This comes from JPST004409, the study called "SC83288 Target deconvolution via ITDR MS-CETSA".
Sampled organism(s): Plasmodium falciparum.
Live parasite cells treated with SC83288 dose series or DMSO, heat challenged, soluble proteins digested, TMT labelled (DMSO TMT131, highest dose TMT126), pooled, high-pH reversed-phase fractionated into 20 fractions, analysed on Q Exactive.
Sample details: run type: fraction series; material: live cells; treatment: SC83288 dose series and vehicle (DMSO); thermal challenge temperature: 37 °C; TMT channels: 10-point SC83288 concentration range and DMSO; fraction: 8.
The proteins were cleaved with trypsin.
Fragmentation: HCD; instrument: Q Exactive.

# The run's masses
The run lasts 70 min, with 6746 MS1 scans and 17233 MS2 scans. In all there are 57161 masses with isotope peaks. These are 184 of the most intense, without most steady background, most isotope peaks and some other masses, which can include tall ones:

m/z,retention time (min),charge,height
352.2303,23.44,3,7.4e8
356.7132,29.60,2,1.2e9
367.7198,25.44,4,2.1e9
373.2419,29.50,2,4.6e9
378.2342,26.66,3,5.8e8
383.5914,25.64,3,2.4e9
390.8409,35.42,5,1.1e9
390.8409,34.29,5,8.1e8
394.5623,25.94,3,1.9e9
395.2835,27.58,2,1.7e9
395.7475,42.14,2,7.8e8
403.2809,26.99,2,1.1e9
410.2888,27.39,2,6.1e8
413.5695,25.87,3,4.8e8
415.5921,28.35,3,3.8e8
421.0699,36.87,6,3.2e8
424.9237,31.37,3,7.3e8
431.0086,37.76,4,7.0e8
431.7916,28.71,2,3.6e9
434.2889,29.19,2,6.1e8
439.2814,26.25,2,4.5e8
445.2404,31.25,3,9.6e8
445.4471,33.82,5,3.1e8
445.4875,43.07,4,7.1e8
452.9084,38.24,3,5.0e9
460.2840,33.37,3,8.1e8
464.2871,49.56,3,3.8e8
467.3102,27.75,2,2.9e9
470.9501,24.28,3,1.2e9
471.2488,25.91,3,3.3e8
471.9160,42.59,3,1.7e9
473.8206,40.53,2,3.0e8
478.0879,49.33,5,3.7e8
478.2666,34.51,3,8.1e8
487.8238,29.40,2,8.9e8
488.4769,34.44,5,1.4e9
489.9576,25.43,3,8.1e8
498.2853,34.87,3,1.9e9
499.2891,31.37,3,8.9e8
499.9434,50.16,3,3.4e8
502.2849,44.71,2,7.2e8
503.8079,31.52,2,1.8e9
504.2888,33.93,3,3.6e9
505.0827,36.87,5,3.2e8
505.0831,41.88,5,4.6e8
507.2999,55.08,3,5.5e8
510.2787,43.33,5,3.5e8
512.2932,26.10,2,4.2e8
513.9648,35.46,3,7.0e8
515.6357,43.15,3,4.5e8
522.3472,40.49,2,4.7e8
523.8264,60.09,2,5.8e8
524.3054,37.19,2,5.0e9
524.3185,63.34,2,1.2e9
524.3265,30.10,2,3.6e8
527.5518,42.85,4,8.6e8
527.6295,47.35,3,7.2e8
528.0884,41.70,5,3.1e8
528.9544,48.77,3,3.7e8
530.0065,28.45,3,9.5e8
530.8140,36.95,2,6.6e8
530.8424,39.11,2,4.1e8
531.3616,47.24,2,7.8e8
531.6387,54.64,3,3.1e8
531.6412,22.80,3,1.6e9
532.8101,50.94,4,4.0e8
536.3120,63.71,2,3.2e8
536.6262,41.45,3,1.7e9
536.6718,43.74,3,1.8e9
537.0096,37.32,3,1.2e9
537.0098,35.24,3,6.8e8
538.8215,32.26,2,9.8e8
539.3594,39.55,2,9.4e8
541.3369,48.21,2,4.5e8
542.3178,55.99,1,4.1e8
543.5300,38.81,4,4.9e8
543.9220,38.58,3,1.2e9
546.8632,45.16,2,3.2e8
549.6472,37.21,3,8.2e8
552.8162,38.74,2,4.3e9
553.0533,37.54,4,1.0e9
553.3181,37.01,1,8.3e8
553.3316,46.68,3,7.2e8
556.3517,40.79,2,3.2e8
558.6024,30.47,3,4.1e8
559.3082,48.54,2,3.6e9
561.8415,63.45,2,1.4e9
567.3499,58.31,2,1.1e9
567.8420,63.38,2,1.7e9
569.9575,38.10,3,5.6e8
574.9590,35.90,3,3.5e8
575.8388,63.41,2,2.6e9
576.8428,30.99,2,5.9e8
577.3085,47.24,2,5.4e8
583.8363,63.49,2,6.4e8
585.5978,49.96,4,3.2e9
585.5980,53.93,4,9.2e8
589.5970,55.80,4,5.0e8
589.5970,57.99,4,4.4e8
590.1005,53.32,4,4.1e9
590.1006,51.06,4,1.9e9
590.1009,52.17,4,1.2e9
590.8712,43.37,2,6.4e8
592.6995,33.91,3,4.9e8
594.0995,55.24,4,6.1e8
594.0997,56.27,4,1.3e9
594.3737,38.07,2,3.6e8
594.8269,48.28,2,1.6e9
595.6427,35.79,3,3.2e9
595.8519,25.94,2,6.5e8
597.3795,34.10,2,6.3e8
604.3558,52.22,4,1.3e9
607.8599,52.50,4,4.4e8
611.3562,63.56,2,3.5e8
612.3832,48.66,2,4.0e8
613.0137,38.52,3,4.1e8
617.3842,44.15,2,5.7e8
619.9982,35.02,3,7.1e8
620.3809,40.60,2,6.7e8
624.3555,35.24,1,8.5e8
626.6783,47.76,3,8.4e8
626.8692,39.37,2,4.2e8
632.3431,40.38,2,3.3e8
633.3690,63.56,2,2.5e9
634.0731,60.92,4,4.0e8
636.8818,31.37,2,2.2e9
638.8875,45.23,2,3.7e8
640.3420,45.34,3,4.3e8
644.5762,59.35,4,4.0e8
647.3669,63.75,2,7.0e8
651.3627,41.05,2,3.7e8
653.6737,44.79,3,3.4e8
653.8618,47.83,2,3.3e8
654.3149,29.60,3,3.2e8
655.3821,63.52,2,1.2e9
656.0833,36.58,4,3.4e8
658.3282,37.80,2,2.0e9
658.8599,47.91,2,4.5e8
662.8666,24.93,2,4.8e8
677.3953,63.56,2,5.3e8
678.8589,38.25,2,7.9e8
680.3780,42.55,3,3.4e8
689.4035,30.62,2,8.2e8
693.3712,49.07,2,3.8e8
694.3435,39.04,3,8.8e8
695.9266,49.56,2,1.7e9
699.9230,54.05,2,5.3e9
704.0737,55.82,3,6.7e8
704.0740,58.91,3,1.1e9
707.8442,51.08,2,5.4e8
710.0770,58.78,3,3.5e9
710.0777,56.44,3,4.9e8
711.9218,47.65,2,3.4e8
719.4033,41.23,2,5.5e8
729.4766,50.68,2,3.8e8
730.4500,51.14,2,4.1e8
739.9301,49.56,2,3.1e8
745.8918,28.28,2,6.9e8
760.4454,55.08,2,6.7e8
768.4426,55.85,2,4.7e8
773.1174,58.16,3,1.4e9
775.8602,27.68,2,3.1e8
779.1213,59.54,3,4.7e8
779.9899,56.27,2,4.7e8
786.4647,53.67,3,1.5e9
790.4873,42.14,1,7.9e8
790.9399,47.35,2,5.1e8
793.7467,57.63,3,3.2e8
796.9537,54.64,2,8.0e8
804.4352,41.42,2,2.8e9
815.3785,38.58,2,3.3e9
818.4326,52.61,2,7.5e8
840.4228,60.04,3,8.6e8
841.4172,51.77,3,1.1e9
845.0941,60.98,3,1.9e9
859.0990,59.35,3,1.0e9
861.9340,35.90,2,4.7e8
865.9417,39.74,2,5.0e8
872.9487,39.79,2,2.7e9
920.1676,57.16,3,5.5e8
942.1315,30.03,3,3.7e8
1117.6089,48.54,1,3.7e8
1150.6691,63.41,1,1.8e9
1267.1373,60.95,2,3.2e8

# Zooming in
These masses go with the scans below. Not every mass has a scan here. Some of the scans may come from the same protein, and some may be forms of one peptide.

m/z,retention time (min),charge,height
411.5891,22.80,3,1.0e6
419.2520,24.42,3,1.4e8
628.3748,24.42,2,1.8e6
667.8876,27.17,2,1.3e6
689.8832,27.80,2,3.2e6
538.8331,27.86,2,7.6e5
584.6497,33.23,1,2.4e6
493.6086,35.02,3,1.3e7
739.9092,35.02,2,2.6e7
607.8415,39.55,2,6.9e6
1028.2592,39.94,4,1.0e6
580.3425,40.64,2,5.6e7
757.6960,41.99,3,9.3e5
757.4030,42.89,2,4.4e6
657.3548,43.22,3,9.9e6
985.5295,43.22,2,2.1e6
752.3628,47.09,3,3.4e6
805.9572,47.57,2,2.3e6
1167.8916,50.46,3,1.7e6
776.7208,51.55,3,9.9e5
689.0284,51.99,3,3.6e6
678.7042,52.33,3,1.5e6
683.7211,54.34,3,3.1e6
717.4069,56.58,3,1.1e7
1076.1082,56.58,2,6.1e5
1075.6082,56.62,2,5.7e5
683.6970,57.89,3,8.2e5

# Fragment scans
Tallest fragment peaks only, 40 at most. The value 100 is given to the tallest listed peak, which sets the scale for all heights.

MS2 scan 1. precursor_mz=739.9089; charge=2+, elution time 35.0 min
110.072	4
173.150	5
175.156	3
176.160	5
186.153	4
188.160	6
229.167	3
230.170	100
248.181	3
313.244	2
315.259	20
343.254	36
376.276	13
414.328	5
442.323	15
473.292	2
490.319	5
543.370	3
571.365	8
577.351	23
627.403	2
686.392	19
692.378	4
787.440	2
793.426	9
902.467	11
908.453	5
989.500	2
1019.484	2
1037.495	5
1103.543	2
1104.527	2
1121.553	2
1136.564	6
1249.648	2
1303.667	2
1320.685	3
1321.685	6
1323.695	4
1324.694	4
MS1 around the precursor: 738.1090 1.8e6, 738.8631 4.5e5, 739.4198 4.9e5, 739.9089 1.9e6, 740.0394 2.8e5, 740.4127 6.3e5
Peak identities:
y1 +K(+229.16)	376.276
y2 +N	490.319
y3 +S	577.351
y4 +D	692.378
y5 +T	793.426
y6 +D	908.453
y7 +E	1037.495
y8 +V	1136.564
b1 +(+229.16)-L	343.254
b2 +V	442.323
b3 +E	571.365
b4 +D	686.392
b5 +T	787.440
b6 +D	902.467
b7 +S	989.500
b8 +N	1103.543
y2-NH3	473.292
y7-H2O	1019.484
a1	315.259
a2	414.328
a3	543.370
cleaved tag	230.170
ID: (+229.16)-LVEDTDSNK(+229.16), probability 0.99
Source protein: leucine--tRNA ligase (PF3D7_0622800, C6KT64)

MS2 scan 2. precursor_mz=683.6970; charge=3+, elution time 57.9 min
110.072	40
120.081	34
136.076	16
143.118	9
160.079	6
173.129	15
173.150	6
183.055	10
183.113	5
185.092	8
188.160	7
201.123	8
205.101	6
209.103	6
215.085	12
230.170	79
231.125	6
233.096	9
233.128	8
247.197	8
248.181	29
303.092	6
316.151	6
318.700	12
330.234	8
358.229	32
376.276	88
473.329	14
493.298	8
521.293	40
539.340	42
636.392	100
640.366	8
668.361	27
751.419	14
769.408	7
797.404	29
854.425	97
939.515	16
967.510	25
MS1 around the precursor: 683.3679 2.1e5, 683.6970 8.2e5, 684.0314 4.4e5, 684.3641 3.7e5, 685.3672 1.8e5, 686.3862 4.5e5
Peak identities:
y1 +K(+229.16)	376.276
y2 +Y	539.340
y3 +P	636.392
y3^2	318.700
y4 +D	751.419
b1 +(+229.16)-Q	358.229
b2 +Y	521.293
b3 +F	668.361
b4 +E	797.404
b5 +G	854.425
b6 +I	967.510
a1	330.234
a2	493.298
a3	640.366
a4	769.408
a6	939.515
int(TV-CO)	173.129
int(TV-H2O)	183.113
int(TV)	201.123
int(MT-CO)	205.101
int(MT-H2O)	215.085
int(MT)	233.096
int(TVD)	316.151
imm(F)	120.081
imm(Y)	136.076
cleaved tag	230.170
ID: (+229.16)-QYFEGIMTVDPYK(+229.16), probability 0.99
Source protein: leucine--tRNA ligase (PF3D7_0622800, C6KT64)

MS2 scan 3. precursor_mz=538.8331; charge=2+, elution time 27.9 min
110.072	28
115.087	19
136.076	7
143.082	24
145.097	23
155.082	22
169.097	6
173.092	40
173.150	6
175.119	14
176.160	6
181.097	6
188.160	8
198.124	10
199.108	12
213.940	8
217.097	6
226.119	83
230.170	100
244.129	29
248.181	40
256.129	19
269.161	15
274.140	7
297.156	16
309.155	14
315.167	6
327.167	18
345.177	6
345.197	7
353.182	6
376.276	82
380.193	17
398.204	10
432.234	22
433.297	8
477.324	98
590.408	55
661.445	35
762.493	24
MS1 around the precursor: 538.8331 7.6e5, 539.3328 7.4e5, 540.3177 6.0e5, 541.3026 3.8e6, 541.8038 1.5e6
Peak identities:
y1 +K(+229.16)	376.276
y2 +T	477.324
y3 +L	590.408
y4 +A	661.445
y5 +T	762.493
b2 +AA	143.082
b3 +T	244.129
b4 +A	315.167
b3-H2O	226.119
b4-H2O	297.156
b5-H2O	398.204
a2	115.087
int(AT-CO)	145.097
int(AT-H2O)	155.082
int(AT)	173.092
int(TAT-H2O)	256.129
int(TAT)	274.140
int(ATAT)	345.177
cleaved tag	230.170
ID: AATATALTK(+229.16), probability 0.90
Source protein: Putative cAMP-dependent protein kinase regulatory subunit (pkar, Q8T323)

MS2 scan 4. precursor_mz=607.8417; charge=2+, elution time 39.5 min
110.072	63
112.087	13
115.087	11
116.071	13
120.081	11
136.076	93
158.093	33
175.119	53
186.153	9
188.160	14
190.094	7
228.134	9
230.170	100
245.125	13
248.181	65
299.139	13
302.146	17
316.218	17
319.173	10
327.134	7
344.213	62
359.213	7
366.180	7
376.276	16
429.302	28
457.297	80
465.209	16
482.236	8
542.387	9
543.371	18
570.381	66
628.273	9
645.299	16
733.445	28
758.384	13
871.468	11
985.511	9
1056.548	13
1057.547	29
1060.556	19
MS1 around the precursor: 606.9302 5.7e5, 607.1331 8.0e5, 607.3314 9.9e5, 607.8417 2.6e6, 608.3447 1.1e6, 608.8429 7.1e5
Peak identities:
y1 +R	175.119
y3 +GS	319.173
y4 +Y	482.236
y5 +Y	645.299
y6 +I	758.384
y7 +L	871.468
b1 +(+229.16)-N	344.213
b2 +L	457.297
b3 +I	570.381
b4 +Y	733.445
y1-NH3	158.093
y2-NH3	245.125
y3-NH3	302.146
y4-NH3	465.209
y5-NH3	628.273
a1	316.218
a2	429.302
a3	542.387
int(YY-CO)	299.139
int(YY)	327.134
imm(R-NH3)	112.087
imm(Y)	136.076
cleaved tag	230.170
ID: (+229.16)-NLIYYGSR, probability 0.99
Source protein: leucine--tRNA ligase (PF3D7_0622800, C6KT64)

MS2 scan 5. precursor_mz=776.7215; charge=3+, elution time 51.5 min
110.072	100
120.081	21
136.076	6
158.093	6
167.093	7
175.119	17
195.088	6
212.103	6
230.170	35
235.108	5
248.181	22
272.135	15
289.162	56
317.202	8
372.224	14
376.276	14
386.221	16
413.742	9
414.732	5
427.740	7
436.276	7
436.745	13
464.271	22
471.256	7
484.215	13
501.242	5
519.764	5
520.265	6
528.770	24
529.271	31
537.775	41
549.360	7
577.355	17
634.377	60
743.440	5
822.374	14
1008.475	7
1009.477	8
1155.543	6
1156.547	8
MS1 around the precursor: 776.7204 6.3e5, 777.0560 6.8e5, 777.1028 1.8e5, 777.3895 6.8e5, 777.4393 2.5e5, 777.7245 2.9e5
Peak identities:
y1 +R	175.119
y2 +N	289.162
y4 +PD	501.242
y7 +SFS	822.374
y9 +SV	1008.475
y10 +F	1155.543
b1 +(+229.16)-S	317.202
b2 +F	464.271
b3 +I	577.355
b4 +G	634.377
b5^2 +H	386.221
b6^2 +T	436.745
b8^2 +SD	537.775
y1-NH3	158.093
y2-NH3	272.135
y4-NH3	484.215
b6-H2O^2	427.740
b7-H2O^2	471.256
b8-H2O^2	528.770
a2	436.276
a3	549.360
int(GH-CO)	167.093
int(GH)	195.088
int(FS)	235.108
imm(H)	110.072
imm(F)	120.081
cleaved tag	230.170
b8-H2O^2 13C	529.271
y9 13C	1009.477
y10 13C	1156.547
ID: (+229.16)-SFIGHTSDVFSVSFSPDNR, probability 0.99
Source protein: Activated protein kinase C receptor (RACK, Q7YST8)

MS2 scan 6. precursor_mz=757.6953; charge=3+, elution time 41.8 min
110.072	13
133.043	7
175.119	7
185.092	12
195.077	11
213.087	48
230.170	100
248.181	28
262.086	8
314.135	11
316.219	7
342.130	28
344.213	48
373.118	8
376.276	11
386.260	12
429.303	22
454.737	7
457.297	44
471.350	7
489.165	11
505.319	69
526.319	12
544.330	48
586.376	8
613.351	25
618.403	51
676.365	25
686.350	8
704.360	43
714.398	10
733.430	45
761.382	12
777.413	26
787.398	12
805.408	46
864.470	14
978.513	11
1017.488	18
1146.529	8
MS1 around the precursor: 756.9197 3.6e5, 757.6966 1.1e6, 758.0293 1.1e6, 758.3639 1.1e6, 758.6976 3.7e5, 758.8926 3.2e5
Peak identities:
y2 +K(+229.16)E	505.319
y3 +I	618.403
y4 +D	733.430
y5 +M	864.470
y6 +N	978.513
b1 +(+229.16)-N	344.213
b2 +I	457.297
b3 +S	544.330
b4 +C(+57.02)	704.360
b5 +T	805.408
b7 +PD	1017.488
b8 +E	1146.529
b3-H2O	526.319
b4-H2O	686.350
b5-H2O	787.398
a1	316.219
a2	429.303
a4	676.365
a5	777.413
int(PD-CO)	185.092
int(PD)	213.087
int(C(+57.02)T)	262.086
int(TPD)	314.135
int(PDE)	342.130
int(IK(+229.16))	471.350
int(PDEM(+15.99))	489.165
int(DIK(+229.16))	586.376
imm(C(cam))	133.043
cleaved tag	230.170
ID: (+229.16)-NISC(+57.02)TPDEM(+15.99)NMDIK(+229.16)E, probability 0.99
Source protein: Ubiquitin carboxyl-terminal hydrolase (PF3D7_0527200, Q8I3J3)

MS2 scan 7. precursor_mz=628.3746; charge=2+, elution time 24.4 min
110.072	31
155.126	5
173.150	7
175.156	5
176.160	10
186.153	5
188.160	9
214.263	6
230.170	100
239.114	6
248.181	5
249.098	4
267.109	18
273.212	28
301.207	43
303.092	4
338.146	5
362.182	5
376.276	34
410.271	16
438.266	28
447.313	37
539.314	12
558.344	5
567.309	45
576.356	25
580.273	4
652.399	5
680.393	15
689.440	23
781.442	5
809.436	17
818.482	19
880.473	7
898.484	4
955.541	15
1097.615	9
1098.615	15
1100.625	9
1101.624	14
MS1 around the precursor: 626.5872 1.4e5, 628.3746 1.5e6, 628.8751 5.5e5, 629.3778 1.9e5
Peak identities:
y1 +K(+229.16)	376.276
y2 +A	447.313
y3 +E	576.356
y4 +I	689.440
y5 +E	818.482
y6 +H	955.541
b1 +(+229.16)-A	301.207
b2 +H	438.266
b3 +E	567.309
b4 +I	680.393
b5 +E	809.436
b6 +A	880.473
y3-H2O	558.344
a1	273.212
a2	410.271
a3	539.314
a4	652.399
a5	781.442
int(HE-CO)	239.114
int(HE-H2O)	249.098
int(HE)	267.109
imm(H)	110.072
cleaved tag	230.170
ID: (+229.16)-AHEIEAK(+229.16), probability 0.99
Source protein: V-type proton ATPase subunit E, putative (PF3D7_0934500, Q8I2H3)

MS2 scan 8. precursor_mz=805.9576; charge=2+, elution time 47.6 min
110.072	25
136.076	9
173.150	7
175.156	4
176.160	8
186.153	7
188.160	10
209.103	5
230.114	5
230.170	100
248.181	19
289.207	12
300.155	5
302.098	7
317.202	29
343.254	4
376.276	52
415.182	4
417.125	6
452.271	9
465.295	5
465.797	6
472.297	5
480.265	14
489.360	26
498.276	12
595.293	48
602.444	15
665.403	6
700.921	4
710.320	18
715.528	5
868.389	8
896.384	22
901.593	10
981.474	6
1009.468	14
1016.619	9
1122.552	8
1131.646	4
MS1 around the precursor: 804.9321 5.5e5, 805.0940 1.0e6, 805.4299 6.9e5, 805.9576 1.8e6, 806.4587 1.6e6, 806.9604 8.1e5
Peak identities:
y1 +K(+229.16)	376.276
y2 +I	489.360
y3 +I	602.444
y4 +I	715.528
y6 +GE	901.593
y7 +D	1016.619
y8 +N(+0.98)	1131.646
b1 +(+229.16)-S	317.202
b2 +Y	480.265
b3 +N(+0.98)	595.293
b4 +D	710.320
b6 +GE	896.384
b7 +I	1009.468
b8 +I	1122.552
a1	289.207
a2	452.271
a6	868.389
a7	981.474
int(GEI)	300.155
int(DGE)	302.098
int(DGEI)	415.182
int(N(+0.98)DGE)	417.125
imm(Y)	136.076
cleaved tag	230.170
ID: (+229.16)-SYN(+0.98)DGEIIIK(+229.16), probability 0.99
Source protein: Putative cAMP-dependent protein kinase regulatory subunit (pkar, Q8T323)

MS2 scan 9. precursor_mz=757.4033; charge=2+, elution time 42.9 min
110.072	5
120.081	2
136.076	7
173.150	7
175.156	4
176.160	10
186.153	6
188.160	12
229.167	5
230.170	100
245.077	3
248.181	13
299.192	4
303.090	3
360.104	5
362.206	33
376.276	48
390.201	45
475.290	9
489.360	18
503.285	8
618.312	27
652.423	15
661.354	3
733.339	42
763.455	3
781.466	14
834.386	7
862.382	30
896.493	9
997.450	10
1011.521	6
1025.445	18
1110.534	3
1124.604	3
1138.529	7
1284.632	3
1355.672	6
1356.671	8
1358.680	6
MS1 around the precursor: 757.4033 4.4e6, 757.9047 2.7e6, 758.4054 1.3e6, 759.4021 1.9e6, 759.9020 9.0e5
Peak identities:
y1 +K(+229.16)	376.276
y2 +L	489.360
y3 +Y	652.423
y4 +E	781.466
y5 +D	896.493
y6 +D	1011.521
y7 +I	1124.604
b1 +(+229.16)-C(+57.02)	390.201
b2 +I	503.285
b3 +D	618.312
b4 +D	733.339
b5 +E	862.382
b6 +Y	1025.445
b7 +L	1138.529
y4-H2O	763.455
a1	362.206
a2	475.290
a5	834.386
a6	997.450
a7	1110.534
int(DE)	245.077
int(DDE)	360.104
imm(Y)	136.076
cleaved tag	230.170
ID: (+229.16)-C(+57.02)IDDEYLK(+229.16), probability 0.99
Source protein: Phosducin-like protein 1, putative (PF3D7_0516400, Q8I3U4)

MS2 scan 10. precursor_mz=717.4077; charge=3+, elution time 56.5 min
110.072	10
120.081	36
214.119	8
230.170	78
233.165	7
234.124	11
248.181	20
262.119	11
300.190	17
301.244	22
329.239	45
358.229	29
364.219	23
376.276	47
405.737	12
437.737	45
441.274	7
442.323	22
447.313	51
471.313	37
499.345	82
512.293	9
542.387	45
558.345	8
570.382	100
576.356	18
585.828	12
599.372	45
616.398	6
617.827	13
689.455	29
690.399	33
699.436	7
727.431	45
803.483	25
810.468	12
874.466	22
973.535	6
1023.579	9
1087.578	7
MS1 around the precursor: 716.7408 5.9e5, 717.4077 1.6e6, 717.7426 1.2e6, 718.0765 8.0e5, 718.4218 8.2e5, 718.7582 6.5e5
Peak identities:
y1 +K(+229.16)	376.276
y2 +A	447.313
y3 +E	576.356
y4 +N	690.399
y5 +L	803.483
b1 +(+229.16)-Q	358.229
b2 +I	471.313
b3 +Q	599.372
b4 +Q	727.431
b5 +M(+15.99)	874.466
b6 +V	973.535
b7 +N	1087.578
y3-H2O	558.345
b5-CH4SO	810.468
b7-CH4SO	1023.579
a4	699.436
imm(F)	120.081
cleaved tag	230.170
ID: (+229.16)-QIQQM(+15.99)VNFILNEAK(+229.16), probability 0.99
Source protein: V-type proton ATPase subunit E, putative (PF3D7_0934500, Q8I2H3)

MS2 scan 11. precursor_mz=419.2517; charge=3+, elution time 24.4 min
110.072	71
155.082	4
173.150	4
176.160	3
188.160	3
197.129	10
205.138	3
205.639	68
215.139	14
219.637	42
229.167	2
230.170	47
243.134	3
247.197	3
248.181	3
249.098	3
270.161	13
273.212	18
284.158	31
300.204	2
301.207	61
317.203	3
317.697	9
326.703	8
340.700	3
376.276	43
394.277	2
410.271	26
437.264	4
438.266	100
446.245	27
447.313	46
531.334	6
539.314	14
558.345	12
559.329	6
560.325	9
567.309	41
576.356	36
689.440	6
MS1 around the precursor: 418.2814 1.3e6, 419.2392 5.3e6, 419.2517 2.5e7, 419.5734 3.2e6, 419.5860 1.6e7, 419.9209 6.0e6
Same neutral mass as scan 7, at another charge and at about the same time. Recurring here: scan 7's b1, b2, b3, y1, y2, y3 and y4.
Peak identities:
y1 +K(+229.16)	376.276
y2 +A	447.313
y3 +E	576.356
y4 +I	689.440
b1 +(+229.16)-A	301.207
b2 +H	438.266
b2^2	219.637
b3 +E	567.309
b3^2	284.158
b4^2 +I	340.700
y3-H2O	558.345
y3-NH3	559.329
a1	273.212
a2	410.271
a3	539.314
int(EI-CO)	215.139
int(EI)	243.134
imm(H)	110.072
cleaved tag	230.170
ID: (+229.16)-AHEIEAK(+229.16), probability 0.99
Source protein: V-type proton ATPase subunit E, putative (PF3D7_0934500, Q8I2H3)

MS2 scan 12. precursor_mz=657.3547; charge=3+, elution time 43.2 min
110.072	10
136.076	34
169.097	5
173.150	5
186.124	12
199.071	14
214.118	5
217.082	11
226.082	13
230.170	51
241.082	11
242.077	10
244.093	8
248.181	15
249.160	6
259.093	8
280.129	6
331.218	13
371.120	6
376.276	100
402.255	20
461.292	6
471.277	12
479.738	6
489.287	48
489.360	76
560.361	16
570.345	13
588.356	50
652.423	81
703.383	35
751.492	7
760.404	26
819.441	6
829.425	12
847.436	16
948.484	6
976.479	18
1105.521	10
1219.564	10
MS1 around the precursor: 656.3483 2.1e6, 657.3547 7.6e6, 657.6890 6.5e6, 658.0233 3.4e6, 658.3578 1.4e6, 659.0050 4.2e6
Peak identities:
y1 +K(+229.16)	376.276
y2 +L	489.360
y3 +Y	652.423
y4 +V	751.492
b1 +(+229.16)-T	331.218
b2 +A	402.255
b3 +S	489.287
b4 +V	588.356
b5 +N(+0.98)	703.383
b6 +G	760.404
b7 +S	847.436
b8 +E	976.479
b9 +E	1105.521
b10 +N	1219.564
b3-H2O	471.277
b4-H2O	570.345
b7-H2O	829.425
a3	461.292
a4	560.361
a7	819.441
a8	948.484
int(NV-CO)	186.124
int(SE-H2O)	199.071
int(NV)	214.118
int(SE)	217.082
int(EN-H2O)	226.082
int(EE-H2O)	241.082
int(EN)	244.093
int(EE)	259.093
imm(Y)	136.076
cleaved tag	230.170
ID: (+229.16)-TASVN(+0.98)GSEENVYLK(+229.16), probability 0.99
Source protein: Uncharacterized protein (PF3D7_1140400, Q8IHW1)

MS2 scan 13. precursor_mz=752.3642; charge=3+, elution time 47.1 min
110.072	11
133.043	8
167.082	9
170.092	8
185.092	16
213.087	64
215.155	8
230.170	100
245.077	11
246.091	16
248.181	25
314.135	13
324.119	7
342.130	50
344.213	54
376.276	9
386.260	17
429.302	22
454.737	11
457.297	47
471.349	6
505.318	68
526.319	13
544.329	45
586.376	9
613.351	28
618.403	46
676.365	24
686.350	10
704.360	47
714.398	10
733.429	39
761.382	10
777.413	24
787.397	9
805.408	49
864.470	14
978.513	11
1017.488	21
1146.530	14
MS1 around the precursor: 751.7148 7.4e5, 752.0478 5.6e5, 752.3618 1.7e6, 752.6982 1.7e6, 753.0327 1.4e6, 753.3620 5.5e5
Against scan 6, this peptide measures about 15.99 Da lighter. Recurring here: that scan's b5, b7, b8, y2, y3, y4, y5 and y6.
Peak identities:
y2 +K(+229.16)E	505.318
y3 +I	618.403
y4 +D	733.429
y5 +M	864.470
y6 +N	978.513
b1 +(+229.16)-N	344.213
b2 +I	457.297
b3 +S	544.329
b4 +C(+57.02)	704.360
b5 +T	805.408
b7 +PD	1017.488
b8 +E	1146.530
b3-H2O	526.319
b4-H2O	686.350
b5-H2O	787.397
a2	429.302
a4	676.365
a5	777.413
int(PD-CO)	185.092
int(PD)	213.087
int(DE)	245.077
int(MN)	246.091
int(TPD)	314.135
int(PDE-H2O)	324.119
int(PDE)	342.130
int(IK(+229.16))	471.349
int(DIK(+229.16))	586.376
imm(C(cam))	133.043
cleaved tag	230.170
ID: (+229.16)-NISC(+57.02)TPDEMNMDIK(+229.16)E, probability 0.99
Source protein: Ubiquitin carboxyl-terminal hydrolase (PF3D7_0527200, Q8I3J3)

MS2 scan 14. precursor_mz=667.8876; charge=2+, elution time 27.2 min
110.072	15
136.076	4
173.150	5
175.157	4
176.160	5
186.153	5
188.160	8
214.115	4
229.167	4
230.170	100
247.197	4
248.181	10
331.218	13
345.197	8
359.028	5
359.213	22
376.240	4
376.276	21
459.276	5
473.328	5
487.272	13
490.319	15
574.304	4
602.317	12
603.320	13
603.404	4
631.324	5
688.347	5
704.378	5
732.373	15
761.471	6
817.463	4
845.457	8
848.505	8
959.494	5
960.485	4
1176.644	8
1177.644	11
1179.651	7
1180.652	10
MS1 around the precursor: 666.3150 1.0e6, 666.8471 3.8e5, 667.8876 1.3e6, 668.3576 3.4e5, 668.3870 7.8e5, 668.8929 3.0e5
Peak identities:
y1 +K(+229.16)	376.276
y2 +N	490.319
y3 +I	603.404
y5 +GT	761.471
y6 +S	848.505
b1 +(+229.16)-E	359.213
b2 +Q	487.272
b3 +S	574.304
b4 +G	631.324
b5 +T	732.373
b6 +I	845.457
b7 +N	959.494
a1	331.218
a2	459.276
a5	704.378
a6	817.463
cleaved tag	230.170
ID: (+229.16)-EQSGTINK(+229.16), probability 0.99
Source protein: AP-3 complex subunit delta, putative (PF3D7_0808100, C0H4T0)

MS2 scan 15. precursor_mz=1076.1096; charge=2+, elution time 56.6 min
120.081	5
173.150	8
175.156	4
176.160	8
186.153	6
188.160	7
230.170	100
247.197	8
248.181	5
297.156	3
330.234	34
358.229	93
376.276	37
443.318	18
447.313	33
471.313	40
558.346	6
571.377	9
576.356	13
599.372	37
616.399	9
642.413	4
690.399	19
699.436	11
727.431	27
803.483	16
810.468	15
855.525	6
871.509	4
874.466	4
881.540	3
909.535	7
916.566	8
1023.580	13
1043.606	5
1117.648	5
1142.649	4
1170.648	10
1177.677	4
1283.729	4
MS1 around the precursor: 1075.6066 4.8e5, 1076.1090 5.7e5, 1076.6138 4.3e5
Peak identities:
y1 +K(+229.16)	376.276
y2 +A	447.313
y3 +E	576.356
y4 +N	690.399
y5 +L	803.483
y6 +I	916.566
y8 +NF	1177.677
b1 +(+229.16)-Q	358.229
b2 +I	471.313
b3 +Q	599.372
b4 +Q	727.431
b5 +M(+15.99)	874.466
y3-H2O	558.346
b5-CH4SO	810.468
b6-CH4SO	909.535
b7-CH4SO	1023.580
b8-CH4SO	1170.648
b9-CH4SO	1283.729
a1	330.234
a2	443.318
a3	571.377
a4	699.436
prec-CH4SO^2	1043.606
imm(F)	120.081
cleaved tag	230.170
ID: (+229.16)-QIQQM(+15.99)VNFILNEAK(+229.16) with an M+1 precursor, probability 0.99
Source protein: V-type proton ATPase subunit E, putative (PF3D7_0934500, Q8I2H3)

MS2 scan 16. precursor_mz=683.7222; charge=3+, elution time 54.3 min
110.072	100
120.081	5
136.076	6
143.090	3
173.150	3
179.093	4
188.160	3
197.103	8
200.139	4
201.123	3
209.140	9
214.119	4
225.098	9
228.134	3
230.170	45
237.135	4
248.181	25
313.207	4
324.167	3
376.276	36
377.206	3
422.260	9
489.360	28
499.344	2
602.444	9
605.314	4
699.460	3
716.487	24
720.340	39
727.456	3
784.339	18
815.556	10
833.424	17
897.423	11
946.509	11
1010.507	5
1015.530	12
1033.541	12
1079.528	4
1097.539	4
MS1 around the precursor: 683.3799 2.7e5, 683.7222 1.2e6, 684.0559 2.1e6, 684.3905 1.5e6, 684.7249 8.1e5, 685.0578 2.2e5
Peak identities:
y1 +K(+229.16)	376.276
y2 +L	489.360
y3 +I	602.444
y4 +N	716.487
y5 +V	815.556
b1 +(+229.16)-M(+15.99)	377.206
b4 +YED	784.339
b5 +I	897.423
b6 +L	1010.507
b7 +S	1097.539
y4-NH3	699.460
b3-CH4SO	605.314
b4-CH4SO	720.340
b5-CH4SO	833.424
b6-CH4SO	946.509
b7-CH4SO	1033.541
b7-H2O	1079.528
int(SH-CO)	197.103
int(NI-CO)	200.139
int(LS)	201.123
int(HV-CO)	209.140
int(VN)	214.119
int(SH)	225.098
int(NI)	228.134
int(HV)	237.135
int(SHV)	324.167
imm(H)	110.072
imm(Y)	136.076
cleaved tag	230.170
ID: (+229.16)-M(+15.99)YEDILSHVNILK(+229.16), probability 0.99
Source protein: Putative cAMP-dependent protein kinase regulatory subunit (pkar, Q8T323)

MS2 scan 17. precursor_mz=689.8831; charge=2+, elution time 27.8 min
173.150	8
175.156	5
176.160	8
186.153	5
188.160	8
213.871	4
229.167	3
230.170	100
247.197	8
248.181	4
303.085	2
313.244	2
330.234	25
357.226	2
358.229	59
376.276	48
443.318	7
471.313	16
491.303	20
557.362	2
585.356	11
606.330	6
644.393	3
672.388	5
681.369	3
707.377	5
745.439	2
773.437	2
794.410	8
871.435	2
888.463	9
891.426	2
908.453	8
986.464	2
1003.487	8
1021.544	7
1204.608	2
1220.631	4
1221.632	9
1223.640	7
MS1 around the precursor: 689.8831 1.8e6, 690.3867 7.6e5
Peak identities:
y1 +K(+229.16)	376.276
y2 +D	491.303
y3 +D	606.330
y4 +T	707.377
y5 +S	794.410
y6 +N	908.453
y7 +I	1021.544
b1 +(+229.16)-Q	358.229
b2 +I	471.313
b3 +N	585.356
b4 +S	672.388
b5 +T	773.437
b6 +D	888.463
b7 +D	1003.487
y6-NH3	891.426
b6-NH3	871.435
b7-NH3	986.464
a1	330.234
a2	443.318
a3	557.362
a4	644.393
a5	745.439
prec-NH3^2	681.369
cleaved tag	230.170
ID: (+229.16)-QINSTDDK(+229.16), probability 0.99
Source protein: FPL domain-containing protein (PF3D7_0619000.2, A0A143ZX45)

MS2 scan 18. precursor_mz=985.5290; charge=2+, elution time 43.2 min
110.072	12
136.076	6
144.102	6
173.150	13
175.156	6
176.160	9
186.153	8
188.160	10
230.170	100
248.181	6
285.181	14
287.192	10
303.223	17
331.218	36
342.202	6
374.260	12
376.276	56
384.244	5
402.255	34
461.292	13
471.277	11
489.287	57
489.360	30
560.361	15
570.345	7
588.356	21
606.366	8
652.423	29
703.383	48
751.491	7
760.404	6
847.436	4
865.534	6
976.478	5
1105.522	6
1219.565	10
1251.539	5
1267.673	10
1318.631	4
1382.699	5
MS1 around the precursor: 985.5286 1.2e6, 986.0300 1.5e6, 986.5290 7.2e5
The same neutral mass as scan 12, at another charge and at about the same time. The peaks in common include scan 12's b7, b8, b9, b10, y1, y2, y3 and y4.
Peak identities:
y1 +K(+229.16)	376.276
y2 +L	489.360
y3 +Y	652.423
y4 +V	751.491
y5 +N	865.534
y9	1267.673
y10 +N(+0.98)	1382.699
b1 +(+229.16)-T	331.218
b2 +A	402.255
b3 +S	489.287
b4 +V	588.356
b5 +N(+0.98)	703.383
b6 +G	760.404
b7 +S	847.436
b8 +E	976.478
b9 +E	1105.522
b10 +N	1219.565
b11 +V	1318.631
b2-H2O	384.244
b3-H2O	471.277
b4-H2O	570.345
a1	303.223
a2	374.260
a3	461.292
a4	560.361
imm(Y)	136.076
cleaved tag	230.170
ID: (+229.16)-TASVN(+0.98)GSEENVYLK(+229.16), probability 0.99
Source protein: Uncharacterized protein (PF3D7_1140400, Q8IHW1)

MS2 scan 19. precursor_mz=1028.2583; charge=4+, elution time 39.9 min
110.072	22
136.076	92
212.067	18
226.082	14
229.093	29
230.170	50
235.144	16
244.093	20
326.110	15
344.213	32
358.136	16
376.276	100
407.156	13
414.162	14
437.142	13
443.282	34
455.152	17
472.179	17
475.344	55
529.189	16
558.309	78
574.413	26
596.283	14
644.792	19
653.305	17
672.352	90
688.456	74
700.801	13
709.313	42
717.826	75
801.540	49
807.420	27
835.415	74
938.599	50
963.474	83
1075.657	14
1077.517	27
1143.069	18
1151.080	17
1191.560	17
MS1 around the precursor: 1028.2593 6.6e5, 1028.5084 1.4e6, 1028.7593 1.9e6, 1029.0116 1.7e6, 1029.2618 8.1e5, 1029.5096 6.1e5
Peak identities:
y1 +K(+229.16)	376.276
y2 +V	475.344
y3 +V	574.413
y4 +N	688.456
y5 +I	801.540
y6 +H	938.599
y7 +H	1075.657
y18^2	1151.080
b1 +(+229.16)-N	344.213
b2 +V	443.282
b3 +D	558.309
b4 +N	672.352
b5 +Y	835.415
b6 +Q	963.474
b7 +N	1077.517
b8 +N	1191.560
a5	807.420
int(NE-H2O)	226.082
int(NN)	229.093
int(NE)	244.093
int(NNE)	358.136
int(NEY)	407.156
int(PSND)	414.162
int(NNNE)	472.179
int(PSNDD)	529.189
imm(H)	110.072
imm(Y)	136.076
cleaved tag	230.170
ID: (+229.16)-NVDNYQNNNEYVIPSNDDNNQINNHHINVVK(+229.16), probability 0.99
Source protein: leucine--tRNA ligase (PF3D7_0622800, C6KT64)

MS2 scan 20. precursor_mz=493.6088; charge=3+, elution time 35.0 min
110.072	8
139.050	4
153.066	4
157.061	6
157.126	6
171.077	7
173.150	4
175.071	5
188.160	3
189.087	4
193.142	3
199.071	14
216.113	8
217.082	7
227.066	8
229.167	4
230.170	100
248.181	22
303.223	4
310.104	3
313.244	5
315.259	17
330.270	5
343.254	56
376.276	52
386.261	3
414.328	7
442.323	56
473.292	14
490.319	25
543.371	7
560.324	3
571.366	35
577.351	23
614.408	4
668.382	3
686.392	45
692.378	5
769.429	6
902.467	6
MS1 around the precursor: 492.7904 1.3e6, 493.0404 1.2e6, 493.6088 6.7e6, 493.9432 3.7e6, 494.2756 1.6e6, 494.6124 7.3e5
The same neutral mass as scan 1, at another charge and at about the same time. The peaks in common include that scan's b2, b3, b4, b6, y1, y2, y3 and y4.
Peak identities:
y1 +K(+229.16)	376.276
y2 +N	490.319
y3 +S	577.351
y4 +D	692.378
b1 +(+229.16)-L	343.254
b2 +V	442.323
b3 +E	571.366
b4 +D	686.392
b6 +TD	902.467
y2-NH3	473.292
y3-NH3	560.324
b4-H2O	668.382
b5-H2O	769.429
a1	315.259
a2	414.328
a3	543.371
int(DT-CO)	189.087
int(DT-H2O)	199.071
int(DT)	217.082
cleaved tag	230.170
ID: (+229.16)-LVEDTDSNK(+229.16), probability 0.99
Source protein: leucine--tRNA ligase (PF3D7_0622800, C6KT64)

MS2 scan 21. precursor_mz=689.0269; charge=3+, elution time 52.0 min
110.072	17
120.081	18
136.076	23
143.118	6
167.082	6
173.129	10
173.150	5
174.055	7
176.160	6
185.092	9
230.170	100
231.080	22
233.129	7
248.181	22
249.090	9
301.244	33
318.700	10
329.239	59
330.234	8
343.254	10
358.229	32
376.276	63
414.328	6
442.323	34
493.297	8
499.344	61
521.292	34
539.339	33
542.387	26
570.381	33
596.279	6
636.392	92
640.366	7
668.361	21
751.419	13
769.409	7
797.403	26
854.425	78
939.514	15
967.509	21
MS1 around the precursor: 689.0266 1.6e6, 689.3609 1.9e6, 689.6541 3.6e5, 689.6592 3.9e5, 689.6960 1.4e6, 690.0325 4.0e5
Compared with scan 2, the neutral mass is about 15.99 Da heavier. Recurring here: that scan's b4, b5, b6, y1, y2, y3, y3^2 and y4.
Peak identities:
y1 +K(+229.16)	376.276
y2 +Y	539.339
y3 +P	636.392
y3^2	318.700
y4 +D	751.419
b1 +(+229.16)-Q	358.229
b2 +Y	521.292
b3 +F	668.361
b4 +E	797.403
b5 +G	854.425
b6 +I	967.509
a1	330.234
a2	493.297
a3	640.366
a4	769.409
a6	939.514
int(M(+15.99)T-H2O)	231.080
int(M(+15.99)T)	249.090
imm(F)	120.081
imm(Y)	136.076
cleaved tag	230.170
ID: (+229.16)-QYFEGIM(+15.99)TVDPYK(+229.16), probability 0.99
Source protein: leucine--tRNA ligase (PF3D7_0622800, C6KT64)

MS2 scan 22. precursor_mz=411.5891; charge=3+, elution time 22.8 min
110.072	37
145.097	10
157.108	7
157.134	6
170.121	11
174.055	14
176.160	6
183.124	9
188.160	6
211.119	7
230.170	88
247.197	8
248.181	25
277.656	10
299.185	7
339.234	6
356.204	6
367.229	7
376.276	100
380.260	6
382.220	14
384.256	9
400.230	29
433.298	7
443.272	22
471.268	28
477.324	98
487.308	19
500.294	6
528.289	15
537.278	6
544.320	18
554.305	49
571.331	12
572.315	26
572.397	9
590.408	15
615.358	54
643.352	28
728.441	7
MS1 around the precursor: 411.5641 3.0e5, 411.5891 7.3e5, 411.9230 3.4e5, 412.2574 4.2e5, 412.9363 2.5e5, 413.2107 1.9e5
Relative to scan 3, the neutral mass is about 156.09 Da heavier. Shared peaks include that scan's y1, y2 and y3. Shifted by that mass: scan 3's b3 to 400.230 (b4 here), b4 to 471.268 (b5 here).
Peak identities:
y1 +K(+229.16)	376.276
y2 +T	477.324
y3 +L	590.408
b3 +RAA	299.185
b4 +T	400.230
b5 +A	471.268
b6 +T	572.315
b7 +A	643.352
y3-H2O	572.397
b2-NH3	211.119
b4-H2O	382.220
b6-H2O	554.305
b6-H2O^2	277.656
a5	443.272
a6	544.320
a7	615.358
cleaved tag	230.170
ID: RAATATALTK(+229.16), probability 0.99
Source protein: Putative cAMP-dependent protein kinase regulatory subunit (pkar, Q8T323)

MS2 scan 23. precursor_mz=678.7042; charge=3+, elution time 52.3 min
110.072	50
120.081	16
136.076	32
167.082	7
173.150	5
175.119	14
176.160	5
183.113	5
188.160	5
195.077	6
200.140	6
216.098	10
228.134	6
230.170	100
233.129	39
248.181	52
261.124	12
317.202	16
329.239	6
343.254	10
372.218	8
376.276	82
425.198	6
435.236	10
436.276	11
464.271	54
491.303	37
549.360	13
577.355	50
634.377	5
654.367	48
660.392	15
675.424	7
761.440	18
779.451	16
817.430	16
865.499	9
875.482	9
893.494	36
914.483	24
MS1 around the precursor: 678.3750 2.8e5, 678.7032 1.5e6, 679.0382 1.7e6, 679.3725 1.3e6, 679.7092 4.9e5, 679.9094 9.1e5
Peak identities:
y1 +K(+229.16)	376.276
y2 +D	491.303
y3 +Y	654.367
y4 +Y	817.430
y5 +P	914.483
b1 +(+229.16)-S	317.202
b2 +F	464.271
b3 +I	577.355
b5 +TT	779.451
b6 +N	893.494
b4-H2O	660.392
b5-H2O	761.440
b6-H2O	875.482
a2	436.276
a3	549.360
a6	865.499
int(NI-CO)	200.140
int(TN)	216.098
int(NI)	228.134
int(PY-CO)	233.129
int(PY)	261.124
imm(F)	120.081
imm(Y)	136.076
cleaved tag	230.170
ID: (+229.16)-SFITTNINPYYDK(+229.16), probability 0.99
Source protein: leucine--tRNA ligase (PF3D7_0622800, C6KT64)

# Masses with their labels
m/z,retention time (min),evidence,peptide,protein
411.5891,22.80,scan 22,RAATATALTK(+229.16),pkar
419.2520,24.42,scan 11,(+229.16)-AHEIEAK(+229.16),"V-type proton ATPase subunit E, putative (Q8I2H3)"
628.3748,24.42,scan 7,(+229.16)-AHEIEAK(+229.16),"V-type proton ATPase subunit E, putative (Q8I2H3)"
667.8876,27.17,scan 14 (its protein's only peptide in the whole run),(+229.16)-EQSGTINK(+229.16),"AP-3 complex subunit delta, putative (C0H4T0) (rests on one peptide)"
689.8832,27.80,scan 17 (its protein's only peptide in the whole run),(+229.16)-QINSTDDK(+229.16),FPL domain-containing protein (A0A143ZX45) (rests on one peptide)
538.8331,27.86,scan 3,AATATALTK(+229.16),pkar
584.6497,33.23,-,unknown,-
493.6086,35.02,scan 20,(+229.16)-LVEDTDSNK(+229.16),leucine--tRNA ligase (C6KT64)
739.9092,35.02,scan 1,(+229.16)-LVEDTDSNK(+229.16),leucine--tRNA ligase (C6KT64)
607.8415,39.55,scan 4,(+229.16)-NLIYYGSR,leucine--tRNA ligase (C6KT64)
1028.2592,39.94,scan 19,(+229.16)-NVDNYQNNNEYVIPSNDDNNQINNHHINVVK(+229.16),leucine--tRNA ligase (C6KT64)
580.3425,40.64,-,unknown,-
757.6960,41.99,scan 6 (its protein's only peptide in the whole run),(+229.16)-NISC(+57.02)TPDEM(+15.99)NMDIK(+229.16)E,Ubiquitin carboxyl-terminal hydrolase (Q8I3J3) (rests on one peptide)
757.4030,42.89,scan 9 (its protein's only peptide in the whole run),(+229.16)-C(+57.02)IDDEYLK(+229.16),"Phosducin-like protein 1, putative (Q8I3U4) (rests on one peptide)"
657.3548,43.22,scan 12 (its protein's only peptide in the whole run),(+229.16)-TASVN(+0.98)GSEENVYLK(+229.16),Uncharacterized protein (Q8IHW1) (rests on one peptide)
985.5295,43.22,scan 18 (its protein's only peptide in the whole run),(+229.16)-TASVN(+0.98)GSEENVYLK(+229.16),Uncharacterized protein (Q8IHW1) (rests on one peptide)
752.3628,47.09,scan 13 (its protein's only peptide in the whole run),(+229.16)-NISC(+57.02)TPDEMNMDIK(+229.16)E,Ubiquitin carboxyl-terminal hydrolase (Q8I3J3) (rests on one peptide)
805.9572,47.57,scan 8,(+229.16)-SYN(+0.98)DGEIIIK(+229.16),pkar
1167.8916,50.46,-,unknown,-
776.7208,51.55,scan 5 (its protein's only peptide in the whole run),(+229.16)-SFIGHTSDVFSVSFSPDNR,RACK (rests on one peptide)
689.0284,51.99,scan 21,(+229.16)-QYFEGIM(+15.99)TVDPYK(+229.16),leucine--tRNA ligase (C6KT64)
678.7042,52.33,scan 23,(+229.16)-SFITTNINPYYDK(+229.16),leucine--tRNA ligase (C6KT64)
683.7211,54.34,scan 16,(+229.16)-M(+15.99)YEDILSHVNILK(+229.16),pkar
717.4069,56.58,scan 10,(+229.16)-QIQQM(+15.99)VNFILNEAK(+229.16),"V-type proton ATPase subunit E, putative (Q8I2H3)"
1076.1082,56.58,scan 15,(+229.16)-QIQQM(+15.99)VNFILNEAK(+229.16) with an M+1 precursor,"V-type proton ATPase subunit E, putative (Q8I2H3)"
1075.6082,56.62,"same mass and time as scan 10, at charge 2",(+229.16)-QIQQM(+15.99)VNFILNEAK(+229.16),"V-type proton ATPase subunit E, putative (Q8I2H3)"
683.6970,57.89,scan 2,(+229.16)-QYFEGIMTVDPYK(+229.16),leucine--tRNA ligase (C6KT64)

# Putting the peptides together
- Scans 1, 2, 4, 19, 20, 21 and 23: 5 peptides of leucine--tRNA ligase (PF3D7_0622800, C6KT64). These scans cover residues 136-144, 216-228, 241-248, 649-661 and 775-805 of its 1447 residues.
- Scans 3, 8, 16 and 22: 4 peptides of Putative cAMP-dependent protein kinase regulatory subunit (pkar, Q8T323). These scans cover residues 268-277, 302-314 and 332-341 of its 441 residues.
- Scans 7, 10, 11 and 15: 2 peptides of V-type proton ATPase subunit E, putative (PF3D7_0934500, Q8I2H3). These scans cover residues 11-24 and 27-33 of its 235 residues.